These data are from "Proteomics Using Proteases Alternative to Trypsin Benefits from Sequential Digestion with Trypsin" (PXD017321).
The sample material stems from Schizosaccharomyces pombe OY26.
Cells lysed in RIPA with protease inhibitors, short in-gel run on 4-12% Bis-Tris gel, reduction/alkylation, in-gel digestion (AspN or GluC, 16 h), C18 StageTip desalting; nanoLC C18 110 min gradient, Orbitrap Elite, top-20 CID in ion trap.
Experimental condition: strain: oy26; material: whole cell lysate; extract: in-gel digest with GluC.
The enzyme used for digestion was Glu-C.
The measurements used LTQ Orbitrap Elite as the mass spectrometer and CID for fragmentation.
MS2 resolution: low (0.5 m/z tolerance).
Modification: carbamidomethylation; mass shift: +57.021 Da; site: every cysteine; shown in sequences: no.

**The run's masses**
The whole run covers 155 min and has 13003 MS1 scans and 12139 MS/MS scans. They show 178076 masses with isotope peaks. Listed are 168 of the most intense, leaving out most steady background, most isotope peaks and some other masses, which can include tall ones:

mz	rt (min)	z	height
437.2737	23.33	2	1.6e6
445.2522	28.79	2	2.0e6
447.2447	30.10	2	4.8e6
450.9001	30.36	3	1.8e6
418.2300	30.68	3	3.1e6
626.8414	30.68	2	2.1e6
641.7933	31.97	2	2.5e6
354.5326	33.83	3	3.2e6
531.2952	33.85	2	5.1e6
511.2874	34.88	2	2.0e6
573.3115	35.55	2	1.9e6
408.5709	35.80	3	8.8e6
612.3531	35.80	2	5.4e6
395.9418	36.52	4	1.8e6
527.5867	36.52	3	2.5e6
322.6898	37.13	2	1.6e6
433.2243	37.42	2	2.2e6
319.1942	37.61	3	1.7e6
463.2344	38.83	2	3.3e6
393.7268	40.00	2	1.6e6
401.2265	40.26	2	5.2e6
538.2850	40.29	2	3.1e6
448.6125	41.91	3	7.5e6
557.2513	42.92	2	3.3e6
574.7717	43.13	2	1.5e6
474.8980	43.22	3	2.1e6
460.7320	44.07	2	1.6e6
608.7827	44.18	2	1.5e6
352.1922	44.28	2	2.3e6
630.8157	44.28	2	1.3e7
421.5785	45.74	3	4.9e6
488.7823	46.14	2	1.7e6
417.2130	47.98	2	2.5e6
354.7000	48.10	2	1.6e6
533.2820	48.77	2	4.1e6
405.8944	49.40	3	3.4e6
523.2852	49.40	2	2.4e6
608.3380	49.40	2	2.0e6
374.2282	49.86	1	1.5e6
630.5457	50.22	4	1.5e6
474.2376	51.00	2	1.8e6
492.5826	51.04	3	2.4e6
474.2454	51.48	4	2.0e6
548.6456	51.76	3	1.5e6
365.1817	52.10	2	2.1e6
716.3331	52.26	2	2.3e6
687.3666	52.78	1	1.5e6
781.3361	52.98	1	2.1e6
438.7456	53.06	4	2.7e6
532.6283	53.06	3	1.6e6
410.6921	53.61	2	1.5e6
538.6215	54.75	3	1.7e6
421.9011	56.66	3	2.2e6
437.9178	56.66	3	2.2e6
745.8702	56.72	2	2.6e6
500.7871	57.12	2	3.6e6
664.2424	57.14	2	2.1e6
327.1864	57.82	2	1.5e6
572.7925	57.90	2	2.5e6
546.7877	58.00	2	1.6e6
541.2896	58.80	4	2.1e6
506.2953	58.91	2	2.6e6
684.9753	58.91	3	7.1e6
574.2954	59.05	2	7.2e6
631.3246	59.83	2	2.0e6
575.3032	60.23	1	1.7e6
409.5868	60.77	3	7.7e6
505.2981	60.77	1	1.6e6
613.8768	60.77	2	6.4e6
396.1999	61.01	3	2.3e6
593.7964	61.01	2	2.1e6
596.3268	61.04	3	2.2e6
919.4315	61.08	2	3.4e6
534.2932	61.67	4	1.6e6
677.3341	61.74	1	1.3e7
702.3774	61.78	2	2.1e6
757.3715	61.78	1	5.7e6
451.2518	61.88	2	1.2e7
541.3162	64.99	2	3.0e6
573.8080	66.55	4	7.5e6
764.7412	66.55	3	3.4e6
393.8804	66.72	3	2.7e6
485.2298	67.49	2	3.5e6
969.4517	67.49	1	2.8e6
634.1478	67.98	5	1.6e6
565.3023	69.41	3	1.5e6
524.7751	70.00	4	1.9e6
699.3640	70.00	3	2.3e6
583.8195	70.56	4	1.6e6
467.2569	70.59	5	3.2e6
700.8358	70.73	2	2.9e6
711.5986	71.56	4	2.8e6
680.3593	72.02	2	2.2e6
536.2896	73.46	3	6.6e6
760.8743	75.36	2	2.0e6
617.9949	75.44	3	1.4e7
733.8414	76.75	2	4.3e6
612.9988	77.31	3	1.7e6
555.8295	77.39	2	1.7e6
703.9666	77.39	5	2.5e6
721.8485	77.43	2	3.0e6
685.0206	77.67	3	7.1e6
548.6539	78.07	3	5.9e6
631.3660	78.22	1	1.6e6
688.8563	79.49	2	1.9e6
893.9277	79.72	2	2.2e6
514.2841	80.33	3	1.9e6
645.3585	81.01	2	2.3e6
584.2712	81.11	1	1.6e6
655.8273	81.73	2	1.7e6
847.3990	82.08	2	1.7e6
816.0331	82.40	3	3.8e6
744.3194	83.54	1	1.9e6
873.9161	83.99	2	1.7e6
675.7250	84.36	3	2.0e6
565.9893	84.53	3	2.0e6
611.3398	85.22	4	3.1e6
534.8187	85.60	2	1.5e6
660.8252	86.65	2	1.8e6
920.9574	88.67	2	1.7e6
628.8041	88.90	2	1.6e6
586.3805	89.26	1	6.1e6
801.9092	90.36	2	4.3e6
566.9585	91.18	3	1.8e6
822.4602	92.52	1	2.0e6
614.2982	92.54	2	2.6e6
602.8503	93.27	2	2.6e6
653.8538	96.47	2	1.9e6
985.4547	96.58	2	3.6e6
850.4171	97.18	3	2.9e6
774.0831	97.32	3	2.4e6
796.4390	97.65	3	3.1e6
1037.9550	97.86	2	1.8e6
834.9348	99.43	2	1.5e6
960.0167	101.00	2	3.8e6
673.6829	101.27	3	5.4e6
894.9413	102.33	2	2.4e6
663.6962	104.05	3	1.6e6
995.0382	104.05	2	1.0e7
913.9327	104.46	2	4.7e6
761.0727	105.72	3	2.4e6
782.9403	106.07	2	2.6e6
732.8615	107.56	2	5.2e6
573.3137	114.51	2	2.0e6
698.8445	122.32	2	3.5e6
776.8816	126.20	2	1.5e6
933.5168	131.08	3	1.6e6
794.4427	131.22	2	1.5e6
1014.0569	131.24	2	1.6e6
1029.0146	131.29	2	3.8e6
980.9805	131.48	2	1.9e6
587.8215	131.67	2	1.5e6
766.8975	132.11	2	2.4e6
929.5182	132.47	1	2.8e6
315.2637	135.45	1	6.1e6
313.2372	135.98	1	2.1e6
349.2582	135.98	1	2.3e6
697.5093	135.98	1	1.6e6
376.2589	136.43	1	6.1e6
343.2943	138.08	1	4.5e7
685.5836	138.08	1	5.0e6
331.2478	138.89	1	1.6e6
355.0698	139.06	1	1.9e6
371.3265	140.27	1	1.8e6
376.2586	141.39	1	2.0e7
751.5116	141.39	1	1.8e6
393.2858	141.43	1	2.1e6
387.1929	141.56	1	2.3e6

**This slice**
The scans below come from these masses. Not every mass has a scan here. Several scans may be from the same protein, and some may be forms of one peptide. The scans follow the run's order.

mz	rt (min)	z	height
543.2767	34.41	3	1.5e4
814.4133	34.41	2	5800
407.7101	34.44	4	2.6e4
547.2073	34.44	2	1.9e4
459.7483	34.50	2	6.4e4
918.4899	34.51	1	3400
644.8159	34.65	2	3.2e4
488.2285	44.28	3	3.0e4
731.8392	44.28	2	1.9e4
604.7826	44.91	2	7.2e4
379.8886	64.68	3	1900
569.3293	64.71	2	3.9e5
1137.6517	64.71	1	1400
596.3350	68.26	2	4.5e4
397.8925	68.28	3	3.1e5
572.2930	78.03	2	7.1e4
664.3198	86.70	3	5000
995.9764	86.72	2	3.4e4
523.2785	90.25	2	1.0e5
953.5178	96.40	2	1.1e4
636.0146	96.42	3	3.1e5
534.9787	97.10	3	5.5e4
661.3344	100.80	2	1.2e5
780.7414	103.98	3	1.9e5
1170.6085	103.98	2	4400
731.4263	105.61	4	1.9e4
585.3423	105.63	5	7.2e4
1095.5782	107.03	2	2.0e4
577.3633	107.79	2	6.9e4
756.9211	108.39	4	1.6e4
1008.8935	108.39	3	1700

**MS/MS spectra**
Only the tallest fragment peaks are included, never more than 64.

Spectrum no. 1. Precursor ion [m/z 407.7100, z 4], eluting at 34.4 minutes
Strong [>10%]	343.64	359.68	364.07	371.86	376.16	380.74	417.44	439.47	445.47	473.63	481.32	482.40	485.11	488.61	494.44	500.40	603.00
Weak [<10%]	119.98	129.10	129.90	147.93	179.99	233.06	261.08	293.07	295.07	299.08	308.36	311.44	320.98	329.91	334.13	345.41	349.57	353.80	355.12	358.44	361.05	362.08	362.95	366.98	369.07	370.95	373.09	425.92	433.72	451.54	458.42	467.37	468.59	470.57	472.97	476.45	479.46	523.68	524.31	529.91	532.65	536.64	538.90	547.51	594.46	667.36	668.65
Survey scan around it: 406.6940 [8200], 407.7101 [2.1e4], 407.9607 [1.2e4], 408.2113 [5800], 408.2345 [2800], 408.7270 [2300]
Proposed sequence: RSSQRAFKDKEFE
Assignment confidence: near certain, 99%
Source protein: Saccharopine dehydrogenase [NAD(+), L-lysine-forming] (lys3, Q09694)
Peak identities:
295.07 y2
334.13 y5^2
343.64 b6^2
417.44 b7^2
481.32 b8^2
359.68 b9^3
603.00 b10^2
445.47 b11^3
494.44 b12^3
129.10 a1
119.98 imm(F)

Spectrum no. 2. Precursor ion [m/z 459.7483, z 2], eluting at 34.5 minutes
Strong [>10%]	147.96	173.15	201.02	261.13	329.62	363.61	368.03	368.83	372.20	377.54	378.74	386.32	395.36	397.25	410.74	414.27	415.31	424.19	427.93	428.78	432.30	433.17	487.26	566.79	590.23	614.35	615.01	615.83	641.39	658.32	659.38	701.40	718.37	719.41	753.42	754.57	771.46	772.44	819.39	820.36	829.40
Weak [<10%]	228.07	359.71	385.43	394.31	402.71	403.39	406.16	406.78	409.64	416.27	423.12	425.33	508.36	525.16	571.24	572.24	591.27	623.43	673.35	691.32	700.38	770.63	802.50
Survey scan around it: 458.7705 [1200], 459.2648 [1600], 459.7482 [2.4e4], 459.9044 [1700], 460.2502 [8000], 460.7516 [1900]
Proposed sequence: VTKGTGNLE
Assignment confidence: near certain, 99%
Source protein: Uncharacterized protein C16H5.12c (SPBC16H5.12c, O42947)
Peak identities:
147.96 y1
261.13 y2
432.30 y4
590.23 y6
718.37 y7
359.71 y7^2
819.39 y8
201.02 b2
487.26 b5
658.32 b7
771.46 b8
700.38 y7-18
641.39 b7-17
753.42 b8-18
173.15 a2
386.32 b4 or b8^2
591.27 y6 13C
659.38 b7 13C
719.41 y7 13C
772.44 b8 13C
820.36 y8 13C

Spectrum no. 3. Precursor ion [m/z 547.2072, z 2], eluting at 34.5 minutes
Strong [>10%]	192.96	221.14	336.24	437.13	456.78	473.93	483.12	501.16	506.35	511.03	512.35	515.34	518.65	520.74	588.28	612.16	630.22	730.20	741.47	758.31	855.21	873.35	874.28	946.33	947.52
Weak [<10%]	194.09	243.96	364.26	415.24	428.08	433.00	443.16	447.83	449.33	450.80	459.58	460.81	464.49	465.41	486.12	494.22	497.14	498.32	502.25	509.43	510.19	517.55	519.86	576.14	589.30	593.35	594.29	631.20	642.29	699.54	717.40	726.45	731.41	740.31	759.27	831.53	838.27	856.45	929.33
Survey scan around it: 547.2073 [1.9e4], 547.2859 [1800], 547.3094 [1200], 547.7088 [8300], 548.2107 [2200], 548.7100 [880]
Proposed sequence: GYDQEHTDE
Assignment confidence: near certain, 99%
Source protein: Uncharacterized protein C16H5.12c (SPBC16H5.12c, O42947)
Peak identities:
364.26 y3
501.16 y4
630.22 y5
758.31 y6
873.35 y7
437.13 y7^2
518.65 y8^2
221.14 b2
336.24 b3
593.35 b5
730.20 b6
946.33 b8
740.31 y6-18
576.14 b5-17
929.33 b8-17
192.96 a2
502.25 y4 13C
631.20 y5 13C
759.27 y6 13C
874.28 y7 13C
947.52 b8 13C

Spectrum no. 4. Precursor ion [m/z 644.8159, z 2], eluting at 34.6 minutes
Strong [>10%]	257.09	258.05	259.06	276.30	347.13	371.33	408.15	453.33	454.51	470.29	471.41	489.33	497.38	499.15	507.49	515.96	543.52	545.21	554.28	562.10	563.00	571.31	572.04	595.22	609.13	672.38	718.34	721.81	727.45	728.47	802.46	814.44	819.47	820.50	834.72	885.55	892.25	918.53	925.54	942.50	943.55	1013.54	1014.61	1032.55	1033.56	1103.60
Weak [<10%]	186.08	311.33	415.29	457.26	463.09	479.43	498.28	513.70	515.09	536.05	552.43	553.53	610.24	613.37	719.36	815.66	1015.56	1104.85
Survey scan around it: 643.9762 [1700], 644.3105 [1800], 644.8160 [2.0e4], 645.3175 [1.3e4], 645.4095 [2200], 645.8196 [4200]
Proposed sequence: NAANVTRSQAQE
Assignment confidence: near certain, 99%
Source protein: Uncharacterized protein C16H5.12c (SPBC16H5.12c, O42947)
Peak identities:
276.30 y2
347.13 y3
718.34 y6
819.47 y7
918.53 y8
1032.55 y9
1103.60 y10
552.43 y10^2
186.08 b2
257.09 b3
371.33 b4
470.29 b5
571.31 b6
727.45 b7
814.44 b8
942.50 b9
1013.54 b10
507.49 b10^2
457.26 y4-18
453.33 b5-17
554.28 b6-17
925.54 b9-17
454.51 b5-17 13C
471.41 b5 13C
719.36 y6 13C
728.47 b7 13C
820.50 y7 13C
943.55 b9 13C
1014.61 b10 13C
1033.56 y9 13C

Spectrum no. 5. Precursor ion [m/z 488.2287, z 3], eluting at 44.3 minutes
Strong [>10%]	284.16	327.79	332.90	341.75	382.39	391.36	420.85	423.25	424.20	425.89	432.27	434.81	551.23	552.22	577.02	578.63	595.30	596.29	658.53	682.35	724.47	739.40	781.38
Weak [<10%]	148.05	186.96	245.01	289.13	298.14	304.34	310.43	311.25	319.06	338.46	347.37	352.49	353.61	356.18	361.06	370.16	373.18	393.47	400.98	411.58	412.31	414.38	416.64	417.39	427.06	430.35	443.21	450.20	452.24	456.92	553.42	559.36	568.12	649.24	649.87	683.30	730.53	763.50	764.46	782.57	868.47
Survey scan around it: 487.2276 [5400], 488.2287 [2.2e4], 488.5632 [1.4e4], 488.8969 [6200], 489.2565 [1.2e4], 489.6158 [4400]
Proposed sequence: FRQYSGEQRYE
Assignment confidence: near certain, 99%
Source protein: Uncharacterized protein C16H5.12c (SPBC16H5.12c, O42947)
Peak identities:
148.05 y1
311.25 y2
724.47 y5
781.38 y6
391.36 y6^2
304.34 b2
432.27 b3
682.35 b5
341.75 b5^2
739.40 b6
370.16 b6^2
577.02 b9^2
450.20 y3-17
382.39 y6-18^2
332.90 b5-18^2
425.89 b7-18^2 or y7-18^2
434.81 y7^2 or b7^2
595.30 y4 or b4
658.53 y10^2 or b10^2
868.47 b7 or y7
683.30 b5 13C
782.57 y6 13C

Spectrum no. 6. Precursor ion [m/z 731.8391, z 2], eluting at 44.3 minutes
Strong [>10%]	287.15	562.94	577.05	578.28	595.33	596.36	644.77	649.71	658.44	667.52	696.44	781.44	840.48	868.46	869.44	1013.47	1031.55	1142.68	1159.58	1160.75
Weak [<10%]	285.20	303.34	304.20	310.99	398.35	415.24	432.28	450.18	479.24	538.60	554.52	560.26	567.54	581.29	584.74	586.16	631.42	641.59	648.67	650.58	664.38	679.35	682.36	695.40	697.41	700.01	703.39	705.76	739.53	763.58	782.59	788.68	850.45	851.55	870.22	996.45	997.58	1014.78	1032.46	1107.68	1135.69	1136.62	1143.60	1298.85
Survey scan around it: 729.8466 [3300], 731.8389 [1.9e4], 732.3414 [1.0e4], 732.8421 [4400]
Same neutral mass as scan 5, in a different charge state and at about the same time. The peaks in common include that scan's b2, b3, b5, b6, b9^2 and y6.
Proposed sequence: FRQYSGEQRYE
Assignment confidence: near certain, 99%
Source protein: Uncharacterized protein C16H5.12c (SPBC16H5.12c, O42947)
Peak identities:
781.44 y6
868.46 y7
1031.55 y8
1159.58 y9
304.20 b2
432.28 b3
682.36 b5
739.53 b6
996.45 b8
577.05 b9^2
450.18 y3-17
1013.47 y8-18
287.15 b2-17
415.24 b3-17
664.38 b5-18
1135.69 b9-17
840.48 a7
595.33 y4 or b4
658.44 y10^2 or b10^2
782.59 y6 13C
869.44 y7 13C
997.58 b8 13C
1032.46 y8 13C
1160.75 y9 13C

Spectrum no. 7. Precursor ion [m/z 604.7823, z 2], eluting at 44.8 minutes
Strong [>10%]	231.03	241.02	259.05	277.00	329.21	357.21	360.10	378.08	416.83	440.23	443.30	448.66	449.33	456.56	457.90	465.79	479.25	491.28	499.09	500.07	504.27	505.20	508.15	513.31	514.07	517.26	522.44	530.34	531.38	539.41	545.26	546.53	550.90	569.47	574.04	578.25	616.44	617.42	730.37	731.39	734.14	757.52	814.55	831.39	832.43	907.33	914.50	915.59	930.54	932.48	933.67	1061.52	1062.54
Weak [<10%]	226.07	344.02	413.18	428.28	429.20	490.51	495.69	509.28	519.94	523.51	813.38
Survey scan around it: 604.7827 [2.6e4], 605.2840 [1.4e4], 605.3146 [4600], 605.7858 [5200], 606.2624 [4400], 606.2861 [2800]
Proposed sequence: LGMSRANTTEE
Assignment confidence: near certain, 99%
Source protein: Uncharacterized protein C16H5.12c (SPBC16H5.12c, O42947)
Peak identities:
277.00 y2
378.08 y3
479.25 y4
907.33 y8
519.94 y9^2
545.26 b5
616.44 b6
730.37 b7
831.39 b8
932.48 b9
1061.52 b10
531.38 b10^2
259.05 y2-18
360.10 y3-18
813.38 b8-18
914.50 b9-18
731.39 b7 13C
832.43 b8 13C
933.67 b9 13C
1062.54 b10 13C

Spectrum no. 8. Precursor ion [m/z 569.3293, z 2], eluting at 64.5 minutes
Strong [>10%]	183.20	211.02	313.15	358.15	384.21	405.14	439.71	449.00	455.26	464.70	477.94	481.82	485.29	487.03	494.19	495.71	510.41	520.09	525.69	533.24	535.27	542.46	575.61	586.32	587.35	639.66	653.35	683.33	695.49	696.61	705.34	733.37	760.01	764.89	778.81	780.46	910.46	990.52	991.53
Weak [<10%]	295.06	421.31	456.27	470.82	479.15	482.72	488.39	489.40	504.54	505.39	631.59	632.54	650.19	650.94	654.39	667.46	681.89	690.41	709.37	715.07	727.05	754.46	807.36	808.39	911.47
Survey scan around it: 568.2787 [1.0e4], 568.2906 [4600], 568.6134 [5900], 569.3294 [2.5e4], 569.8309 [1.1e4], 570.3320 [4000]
Proposed sequence: VKGVTTPPPLE
Assignment confidence: near certain, 99%
Source protein: Saccharopine dehydrogenase [NAD(+), L-lysine-forming] (lys3, Q09694)
Peak identities:
358.15 y3
455.26 y4
653.35 y6
754.46 y7
910.46 y9
384.21 b4
485.29 b5
586.32 b6
683.33 b7
780.46 b8
990.52 b10
456.27 y4 13C
587.35 b6 13C
654.39 y6 13C
911.47 y9 13C
991.53 b10 13C

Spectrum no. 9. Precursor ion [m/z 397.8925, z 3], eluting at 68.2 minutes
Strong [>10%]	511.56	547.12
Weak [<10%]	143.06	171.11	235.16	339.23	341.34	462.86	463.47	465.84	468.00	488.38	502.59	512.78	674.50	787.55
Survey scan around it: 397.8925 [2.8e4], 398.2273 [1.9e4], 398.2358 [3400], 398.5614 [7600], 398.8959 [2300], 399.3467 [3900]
Proposed sequence: VAPHLWLRAE
Assignment confidence: near certain, 99%
Source protein: Saccharopine dehydrogenase [NAD(+), L-lysine-forming] (lys3, Q09694)
Peak identities:
488.38 y4
674.50 y5
787.55 y6
462.86 y7^2
511.56 y8^2
547.12 y9^2
171.11 b2
502.59 y8-18^2
143.06 a2

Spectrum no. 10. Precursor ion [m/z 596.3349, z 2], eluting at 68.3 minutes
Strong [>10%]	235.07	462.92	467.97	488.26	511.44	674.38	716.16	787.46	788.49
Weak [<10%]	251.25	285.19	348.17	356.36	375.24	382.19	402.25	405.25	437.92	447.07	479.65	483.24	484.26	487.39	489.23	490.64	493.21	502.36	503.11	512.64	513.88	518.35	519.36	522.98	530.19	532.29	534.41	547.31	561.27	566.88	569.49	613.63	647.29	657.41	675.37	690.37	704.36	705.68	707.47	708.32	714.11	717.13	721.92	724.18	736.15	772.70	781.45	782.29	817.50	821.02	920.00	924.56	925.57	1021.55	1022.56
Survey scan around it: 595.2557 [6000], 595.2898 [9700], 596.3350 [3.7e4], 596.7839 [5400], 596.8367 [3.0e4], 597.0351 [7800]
The same neutral mass as scan 9, at another charge and at about the same time. Recurring here: that scan's y4, y5, y6, y7^2 and y8^2.
Proposed sequence: VAPHLWLRAE
Assignment confidence: near certain, 99%
Source protein: Saccharopine dehydrogenase [NAD(+), L-lysine-forming] (lys3, Q09694)
Peak identities:
375.24 y3
488.26 y4
674.38 y5
787.46 y6
924.56 y7
462.92 y7^2
1021.55 y8
511.44 y8^2
518.35 b5
704.36 b6
817.50 b7
657.41 y5-17
489.23 y4 13C
519.36 b5 13C
675.37 y5 13C
788.49 y6 13C
925.57 y7 13C
1022.56 y8 13C

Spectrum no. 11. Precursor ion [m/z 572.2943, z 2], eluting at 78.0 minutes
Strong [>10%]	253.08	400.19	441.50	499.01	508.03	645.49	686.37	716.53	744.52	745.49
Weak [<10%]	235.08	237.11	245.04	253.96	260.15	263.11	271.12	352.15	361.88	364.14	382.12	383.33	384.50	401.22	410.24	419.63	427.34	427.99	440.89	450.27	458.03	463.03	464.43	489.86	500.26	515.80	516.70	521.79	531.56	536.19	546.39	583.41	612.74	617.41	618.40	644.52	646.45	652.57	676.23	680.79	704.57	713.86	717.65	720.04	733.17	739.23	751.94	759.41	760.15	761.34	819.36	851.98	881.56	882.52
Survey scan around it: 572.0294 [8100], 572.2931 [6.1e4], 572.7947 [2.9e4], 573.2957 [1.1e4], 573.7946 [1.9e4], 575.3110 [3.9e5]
Proposed sequence: (+42.01)-ALRYVVHDE
Assignment confidence: near certain, 99%
Source protein: Zinc-type alcohol dehydrogenase-like protein C1773.06c (SPBC1773.06c, O94564)
Peak identities:
263.11 y2
400.19 y3
383.33 b3
546.39 b4
645.49 b5
744.52 b6
881.56 b7
441.50 b7^2
499.01 b8^2
617.41 a5
716.53 a6
401.22 y3 13C
646.45 b5 13C
745.49 b6 13C
882.52 b7 13C

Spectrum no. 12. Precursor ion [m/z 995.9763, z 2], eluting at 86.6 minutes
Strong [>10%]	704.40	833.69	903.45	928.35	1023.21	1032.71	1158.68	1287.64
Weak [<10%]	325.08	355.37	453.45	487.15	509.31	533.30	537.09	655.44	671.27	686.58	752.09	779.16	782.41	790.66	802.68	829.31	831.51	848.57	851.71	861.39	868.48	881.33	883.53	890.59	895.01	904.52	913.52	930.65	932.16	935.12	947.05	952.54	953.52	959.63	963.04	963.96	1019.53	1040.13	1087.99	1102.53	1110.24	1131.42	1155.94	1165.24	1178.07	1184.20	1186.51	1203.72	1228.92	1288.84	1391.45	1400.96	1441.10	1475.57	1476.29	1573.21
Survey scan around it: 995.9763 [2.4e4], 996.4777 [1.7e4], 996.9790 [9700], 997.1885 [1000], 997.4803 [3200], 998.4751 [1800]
Proposed sequence: (+42.01)-SVDTAKSDIQAEPSTGTLE
Assignment confidence: very likely, 90%
Source protein: Uncharacterized protein C16H5.12c (SPBC16H5.12c, O42947)
Peak identities:
704.40 y7
833.69 y8
1032.71 y10
959.63 b9
1158.68 b11
1287.64 b12
686.58 y7-18
913.52 b18-18^2
1288.84 b12 13C

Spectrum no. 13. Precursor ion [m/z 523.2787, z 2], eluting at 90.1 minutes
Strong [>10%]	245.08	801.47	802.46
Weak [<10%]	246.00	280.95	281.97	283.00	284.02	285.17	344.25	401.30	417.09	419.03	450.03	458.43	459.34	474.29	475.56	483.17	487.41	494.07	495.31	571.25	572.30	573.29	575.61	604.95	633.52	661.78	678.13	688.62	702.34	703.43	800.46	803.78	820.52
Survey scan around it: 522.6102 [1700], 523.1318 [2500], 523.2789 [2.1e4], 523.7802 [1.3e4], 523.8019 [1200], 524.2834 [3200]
Proposed sequence: RLGFPMVPE
Assignment confidence: near certain, 99%
Source protein: Saccharopine dehydrogenase [NAD(+), L-lysine-forming] (lys3, Q09694)
Peak identities:
245.08 y2
572.30 y5
474.29 b4
702.34 b6
801.47 b7
401.30 b7^2
450.03 b8^2
573.29 y5 13C
703.43 b6 13C
802.46 b7 13C

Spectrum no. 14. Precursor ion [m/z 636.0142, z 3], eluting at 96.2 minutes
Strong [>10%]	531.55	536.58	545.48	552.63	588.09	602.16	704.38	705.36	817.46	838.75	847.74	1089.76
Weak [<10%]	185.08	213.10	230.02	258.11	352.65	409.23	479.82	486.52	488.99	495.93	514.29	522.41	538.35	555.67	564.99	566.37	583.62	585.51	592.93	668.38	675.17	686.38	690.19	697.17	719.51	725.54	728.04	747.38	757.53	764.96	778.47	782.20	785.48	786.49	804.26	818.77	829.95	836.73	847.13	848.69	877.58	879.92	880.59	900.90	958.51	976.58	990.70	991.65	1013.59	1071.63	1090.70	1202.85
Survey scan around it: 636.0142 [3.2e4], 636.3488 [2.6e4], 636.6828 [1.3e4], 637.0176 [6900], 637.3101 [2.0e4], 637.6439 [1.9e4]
Proposed sequence: VISIDHLPTLLPRESSE
Assignment confidence: near certain, 99%
Source protein: Saccharopine dehydrogenase [NAD(+), L-lysine-forming] (lys3, Q09694)
Peak identities:
704.38 y6
352.65 y6^2
817.46 y7
564.99 y10^2
690.19 y12^2
747.38 y13^2
804.26 y14^2
847.74 y15^2
213.10 b2
778.47 b7
976.58 b9
488.99 b9^2
1089.76 b10
545.48 b10^2
1202.85 b11
602.16 b11^2
836.73 b15^2
686.38 y6-18
838.75 y15-18^2
1071.63 b10-18
592.93 b11-18^2
536.58 b10-18^2 or y14^3
705.36 y6 13C
1090.70 b10 13C

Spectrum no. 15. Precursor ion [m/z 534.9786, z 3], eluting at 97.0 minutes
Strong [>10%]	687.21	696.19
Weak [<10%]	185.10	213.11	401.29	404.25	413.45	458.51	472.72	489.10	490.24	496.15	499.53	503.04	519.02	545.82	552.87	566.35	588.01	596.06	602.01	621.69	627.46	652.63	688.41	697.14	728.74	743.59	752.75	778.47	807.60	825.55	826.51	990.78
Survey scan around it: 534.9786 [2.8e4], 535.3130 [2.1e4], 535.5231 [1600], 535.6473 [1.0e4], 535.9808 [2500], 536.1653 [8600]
Relative to scan 14, this peptide measures about 303.11 Da lighter. Recurring here: scan 14's b2 and b7. Moved by the same mass, divided by the ion's charge: scan 14's y6 to 401.29 (y3 here), y13^2 to 596.06 (y10^2 here), y14^2 to 652.63 (y11^2 here), y15^2 to 696.19 (y12^2 here).
Proposed sequence: VISIDHLPTLLPRE
Assignment confidence: near certain, 99%
Source protein: Saccharopine dehydrogenase [NAD(+), L-lysine-forming] (lys3, Q09694)
Peak identities:
401.29 y3
627.46 y5
825.55 y7
596.06 y10^2
652.63 y11^2
696.19 y12^2
752.75 y13^2
213.11 b2
778.47 b7
687.21 y12-18^2
185.10 a2
826.51 y7 13C

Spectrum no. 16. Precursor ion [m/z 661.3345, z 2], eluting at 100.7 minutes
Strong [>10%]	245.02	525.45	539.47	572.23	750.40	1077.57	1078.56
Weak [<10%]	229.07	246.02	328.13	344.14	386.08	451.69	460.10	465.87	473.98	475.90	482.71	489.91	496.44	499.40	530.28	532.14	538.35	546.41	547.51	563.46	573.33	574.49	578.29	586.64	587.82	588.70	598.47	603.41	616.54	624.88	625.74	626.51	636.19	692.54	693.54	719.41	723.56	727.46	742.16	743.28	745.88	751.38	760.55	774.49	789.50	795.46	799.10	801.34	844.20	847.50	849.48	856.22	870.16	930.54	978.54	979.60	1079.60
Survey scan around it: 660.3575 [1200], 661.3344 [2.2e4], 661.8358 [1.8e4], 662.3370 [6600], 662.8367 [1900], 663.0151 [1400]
Against scan 13, the neutral mass is about 276.11 Da heavier. Shared peaks include that scan's y2 and y5. Moved by the same mass, divided by the ion's charge: scan 13's b4 to 750.40 (b6 here), b6 to 978.54 (b8 here), b7 to 1077.57 (b9 here), b7^2 to 539.47 (b9^2 here).
Proposed sequence: FERLGFPMVPE
Assignment confidence: near certain, 99%
Source protein: Saccharopine dehydrogenase [NAD(+), L-lysine-forming] (lys3, Q09694)
Peak identities:
245.02 y2
344.14 y3
572.23 y5
603.41 b5
750.40 b6
978.54 b8
1077.57 b9
539.47 b9^2
573.33 y5 13C
751.38 b6 13C
979.60 b8 13C
1078.56 b9 13C

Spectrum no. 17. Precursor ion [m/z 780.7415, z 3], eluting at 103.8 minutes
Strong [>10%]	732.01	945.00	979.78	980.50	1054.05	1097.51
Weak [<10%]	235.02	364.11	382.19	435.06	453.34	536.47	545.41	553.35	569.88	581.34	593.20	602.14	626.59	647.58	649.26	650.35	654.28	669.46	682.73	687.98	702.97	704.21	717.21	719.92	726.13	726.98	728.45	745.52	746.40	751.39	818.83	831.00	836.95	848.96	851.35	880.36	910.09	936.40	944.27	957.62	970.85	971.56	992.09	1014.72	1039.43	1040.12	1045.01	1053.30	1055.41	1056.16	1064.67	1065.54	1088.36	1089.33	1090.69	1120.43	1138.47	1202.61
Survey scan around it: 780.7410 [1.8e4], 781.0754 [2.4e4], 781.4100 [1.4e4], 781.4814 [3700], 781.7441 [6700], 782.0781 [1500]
Relative to scan 14, the neutral mass is about 434.18 Da heavier. Shared peaks include scan 14's b11^2. Shifted by that mass, divided by the ion's charge: scan 14's b15^2 to 1054.05 (b19^2 here), y15^2 to 1064.67 (y19^2 here).
Proposed sequence: VISIDHLPTLLPRESSEAFSE
Assignment confidence: near certain, 99%
Source protein: Saccharopine dehydrogenase [NAD(+), L-lysine-forming] (lys3, Q09694)
Peak identities:
235.02 y2
669.46 y6
1064.67 y19^2
602.14 b11^2
880.36 b16^2
945.00 b17^2
980.50 b18^2
1054.05 b19^2
1097.51 b20^2
732.01 b20^3
536.47 b10-18^2

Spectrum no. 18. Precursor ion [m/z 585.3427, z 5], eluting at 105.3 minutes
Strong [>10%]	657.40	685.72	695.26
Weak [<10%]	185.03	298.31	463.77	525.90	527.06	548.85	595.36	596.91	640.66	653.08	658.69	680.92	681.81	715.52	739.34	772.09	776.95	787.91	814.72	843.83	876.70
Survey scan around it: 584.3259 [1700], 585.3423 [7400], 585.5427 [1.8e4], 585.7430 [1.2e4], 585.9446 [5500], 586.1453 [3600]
Proposed sequence: ALIPSLLALKDVDNAPVWVRAKKLYE
Assignment confidence: very likely, 90%
Source protein: Saccharopine dehydrogenase [NAD(+), L-lysine-forming] (lys3, Q09694)
Peak identities:
695.26 y11^2
787.91 y13^2
715.52 y18^3
739.34 y19^3
776.95 y20^3
843.83 y22^3

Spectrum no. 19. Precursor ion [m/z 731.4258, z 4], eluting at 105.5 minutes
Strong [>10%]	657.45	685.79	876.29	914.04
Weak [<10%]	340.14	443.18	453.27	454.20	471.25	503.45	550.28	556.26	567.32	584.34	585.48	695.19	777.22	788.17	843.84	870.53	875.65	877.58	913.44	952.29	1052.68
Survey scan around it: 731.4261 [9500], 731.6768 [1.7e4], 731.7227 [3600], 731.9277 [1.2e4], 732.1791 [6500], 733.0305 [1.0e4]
Proposed sequence: ALIPSLLALKDVDNAPVWVRAKKLYE
Assignment confidence: very likely, 90%
Source protein: Saccharopine dehydrogenase [NAD(+), L-lysine-forming] (lys3, Q09694)
Peak identities:
695.19 y11^2
876.29 y23^3
567.32 a6

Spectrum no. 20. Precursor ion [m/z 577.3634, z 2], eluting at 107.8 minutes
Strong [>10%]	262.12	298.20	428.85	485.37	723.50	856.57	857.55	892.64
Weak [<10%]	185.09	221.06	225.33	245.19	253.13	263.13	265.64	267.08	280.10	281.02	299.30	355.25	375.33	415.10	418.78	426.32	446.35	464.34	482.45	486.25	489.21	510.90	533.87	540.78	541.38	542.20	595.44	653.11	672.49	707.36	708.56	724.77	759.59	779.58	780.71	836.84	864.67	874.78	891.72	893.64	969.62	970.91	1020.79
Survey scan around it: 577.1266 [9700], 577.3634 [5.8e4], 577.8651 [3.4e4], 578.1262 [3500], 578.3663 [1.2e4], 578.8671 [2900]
Proposed sequence: ALIPSLLALKD
Assignment confidence: near certain, 99%
Source protein: Saccharopine dehydrogenase [NAD(+), L-lysine-forming] (lys3, Q09694)
Peak identities:
262.12 y2
375.33 y3
446.35 y4
759.59 y7
856.57 y8
428.85 y8^2
969.62 y9
485.37 y9^2
185.09 b2
298.20 b3
595.44 b6
708.56 b7
779.58 b8
892.64 b9
510.90 b10^2
245.19 y2-17
874.78 b9-18
780.71 b8 13C
857.55 y8 13C
893.64 b9 13C

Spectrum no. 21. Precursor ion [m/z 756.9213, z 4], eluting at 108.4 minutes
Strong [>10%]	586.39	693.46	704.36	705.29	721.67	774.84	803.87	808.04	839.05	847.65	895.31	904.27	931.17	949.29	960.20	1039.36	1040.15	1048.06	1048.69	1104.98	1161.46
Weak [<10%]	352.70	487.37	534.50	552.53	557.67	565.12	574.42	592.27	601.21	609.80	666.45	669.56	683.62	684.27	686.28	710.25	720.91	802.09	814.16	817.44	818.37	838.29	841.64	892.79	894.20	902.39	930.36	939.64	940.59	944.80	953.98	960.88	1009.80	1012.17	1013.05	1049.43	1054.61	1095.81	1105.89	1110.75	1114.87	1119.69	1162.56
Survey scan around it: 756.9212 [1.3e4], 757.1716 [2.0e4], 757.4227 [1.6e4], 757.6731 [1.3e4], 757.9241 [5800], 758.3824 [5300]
Against scan 14, the neutral mass is about 1118.64 Da heavier. Recurring here: scan 14's y6, y7 and y14^2. Shifted by that mass, divided by the ion's charge: scan 14's b9^2 to 1048.06 (b20^2 here), b10^2 to 1104.98 (b21^2 here), b11^2 to 1161.46 (b22^2 here).
Proposed sequence: VKGVTTPPPLEVISIDHLPTLLPRESSE
Assignment confidence: very likely, 90%
Source protein: Saccharopine dehydrogenase [NAD(+), L-lysine-forming] (lys3, Q09694)
Peak identities:
704.36 y6
817.44 y7
803.87 y14^2
904.27 y16^2
586.39 b6
683.62 b7
1119.69 b11
949.29 b18^2
1048.06 b20^2
1104.98 b21^2
1161.46 b22^2
774.84 b22^3
931.17 b26^3
960.20 b27^3
1039.36 b20-18^2
847.65 y15^2 or y23^3
953.98 y17^2 or b27-18^3
705.29 y6 13C
818.37 y7 13C

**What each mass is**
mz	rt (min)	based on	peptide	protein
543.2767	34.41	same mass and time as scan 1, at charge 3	RSSQRAFKDKEFE	lys3
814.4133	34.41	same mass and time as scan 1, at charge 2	RSSQRAFKDKEFE	lys3
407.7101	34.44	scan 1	RSSQRAFKDKEFE	lys3
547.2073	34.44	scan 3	GYDQEHTDE	SPBC16H5.12c
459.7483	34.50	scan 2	VTKGTGNLE	SPBC16H5.12c
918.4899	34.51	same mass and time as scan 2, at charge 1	VTKGTGNLE	SPBC16H5.12c
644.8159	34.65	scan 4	NAANVTRSQAQE	SPBC16H5.12c
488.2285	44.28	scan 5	FRQYSGEQRYE	SPBC16H5.12c
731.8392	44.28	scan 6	FRQYSGEQRYE	SPBC16H5.12c
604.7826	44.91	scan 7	LGMSRANTTEE	SPBC16H5.12c
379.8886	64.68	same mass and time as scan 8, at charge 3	VKGVTTPPPLE	lys3
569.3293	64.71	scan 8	VKGVTTPPPLE	lys3
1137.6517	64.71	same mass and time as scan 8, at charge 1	VKGVTTPPPLE	lys3
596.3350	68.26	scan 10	VAPHLWLRAE	lys3
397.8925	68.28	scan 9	VAPHLWLRAE	lys3
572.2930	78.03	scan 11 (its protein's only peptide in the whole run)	(+42.01)-ALRYVVHDE	SPBC1773.06c (rests on one peptide)
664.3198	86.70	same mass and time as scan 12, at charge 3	(+42.01)-SVDTAKSDIQAEPSTGTLE	SPBC16H5.12c
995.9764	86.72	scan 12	(+42.01)-SVDTAKSDIQAEPSTGTLE	SPBC16H5.12c
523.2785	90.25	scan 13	RLGFPMVPE	lys3
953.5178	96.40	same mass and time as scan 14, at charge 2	VISIDHLPTLLPRESSE	lys3
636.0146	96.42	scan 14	VISIDHLPTLLPRESSE	lys3
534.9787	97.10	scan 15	VISIDHLPTLLPRE	lys3
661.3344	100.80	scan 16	FERLGFPMVPE	lys3
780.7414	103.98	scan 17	VISIDHLPTLLPRESSEAFSE	lys3
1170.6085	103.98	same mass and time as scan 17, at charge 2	VISIDHLPTLLPRESSEAFSE	lys3
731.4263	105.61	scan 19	ALIPSLLALKDVDNAPVWVRAKKLYE	lys3
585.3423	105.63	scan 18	ALIPSLLALKDVDNAPVWVRAKKLYE	lys3
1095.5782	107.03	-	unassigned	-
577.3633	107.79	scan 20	ALIPSLLALKD	lys3
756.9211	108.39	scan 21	VKGVTTPPPLEVISIDHLPTLLPRESSE	lys3
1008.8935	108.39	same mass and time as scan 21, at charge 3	VKGVTTPPPLEVISIDHLPTLLPRESSE	lys3

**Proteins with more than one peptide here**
- Scans 1, 8, 9, 10, 13, 14, 15, 16, 17, 18, 19, 20 and 21: 11 peptides of Saccharopine dehydrogenase [NAD(+), L-lysine-forming] (lys3, Q09694). These scans cover residues 2-11, 40-61 and 305-362 of its 368 residues.
- Scans 2, 3, 4, 5, 6, 7 and 12: 6 peptides of Uncharacterized protein C16H5.12c (SPBC16H5.12c, O42947). These scans cover residues 2-20, 465-484, 534-542, 557-568 and 582-592 of its 737 residues.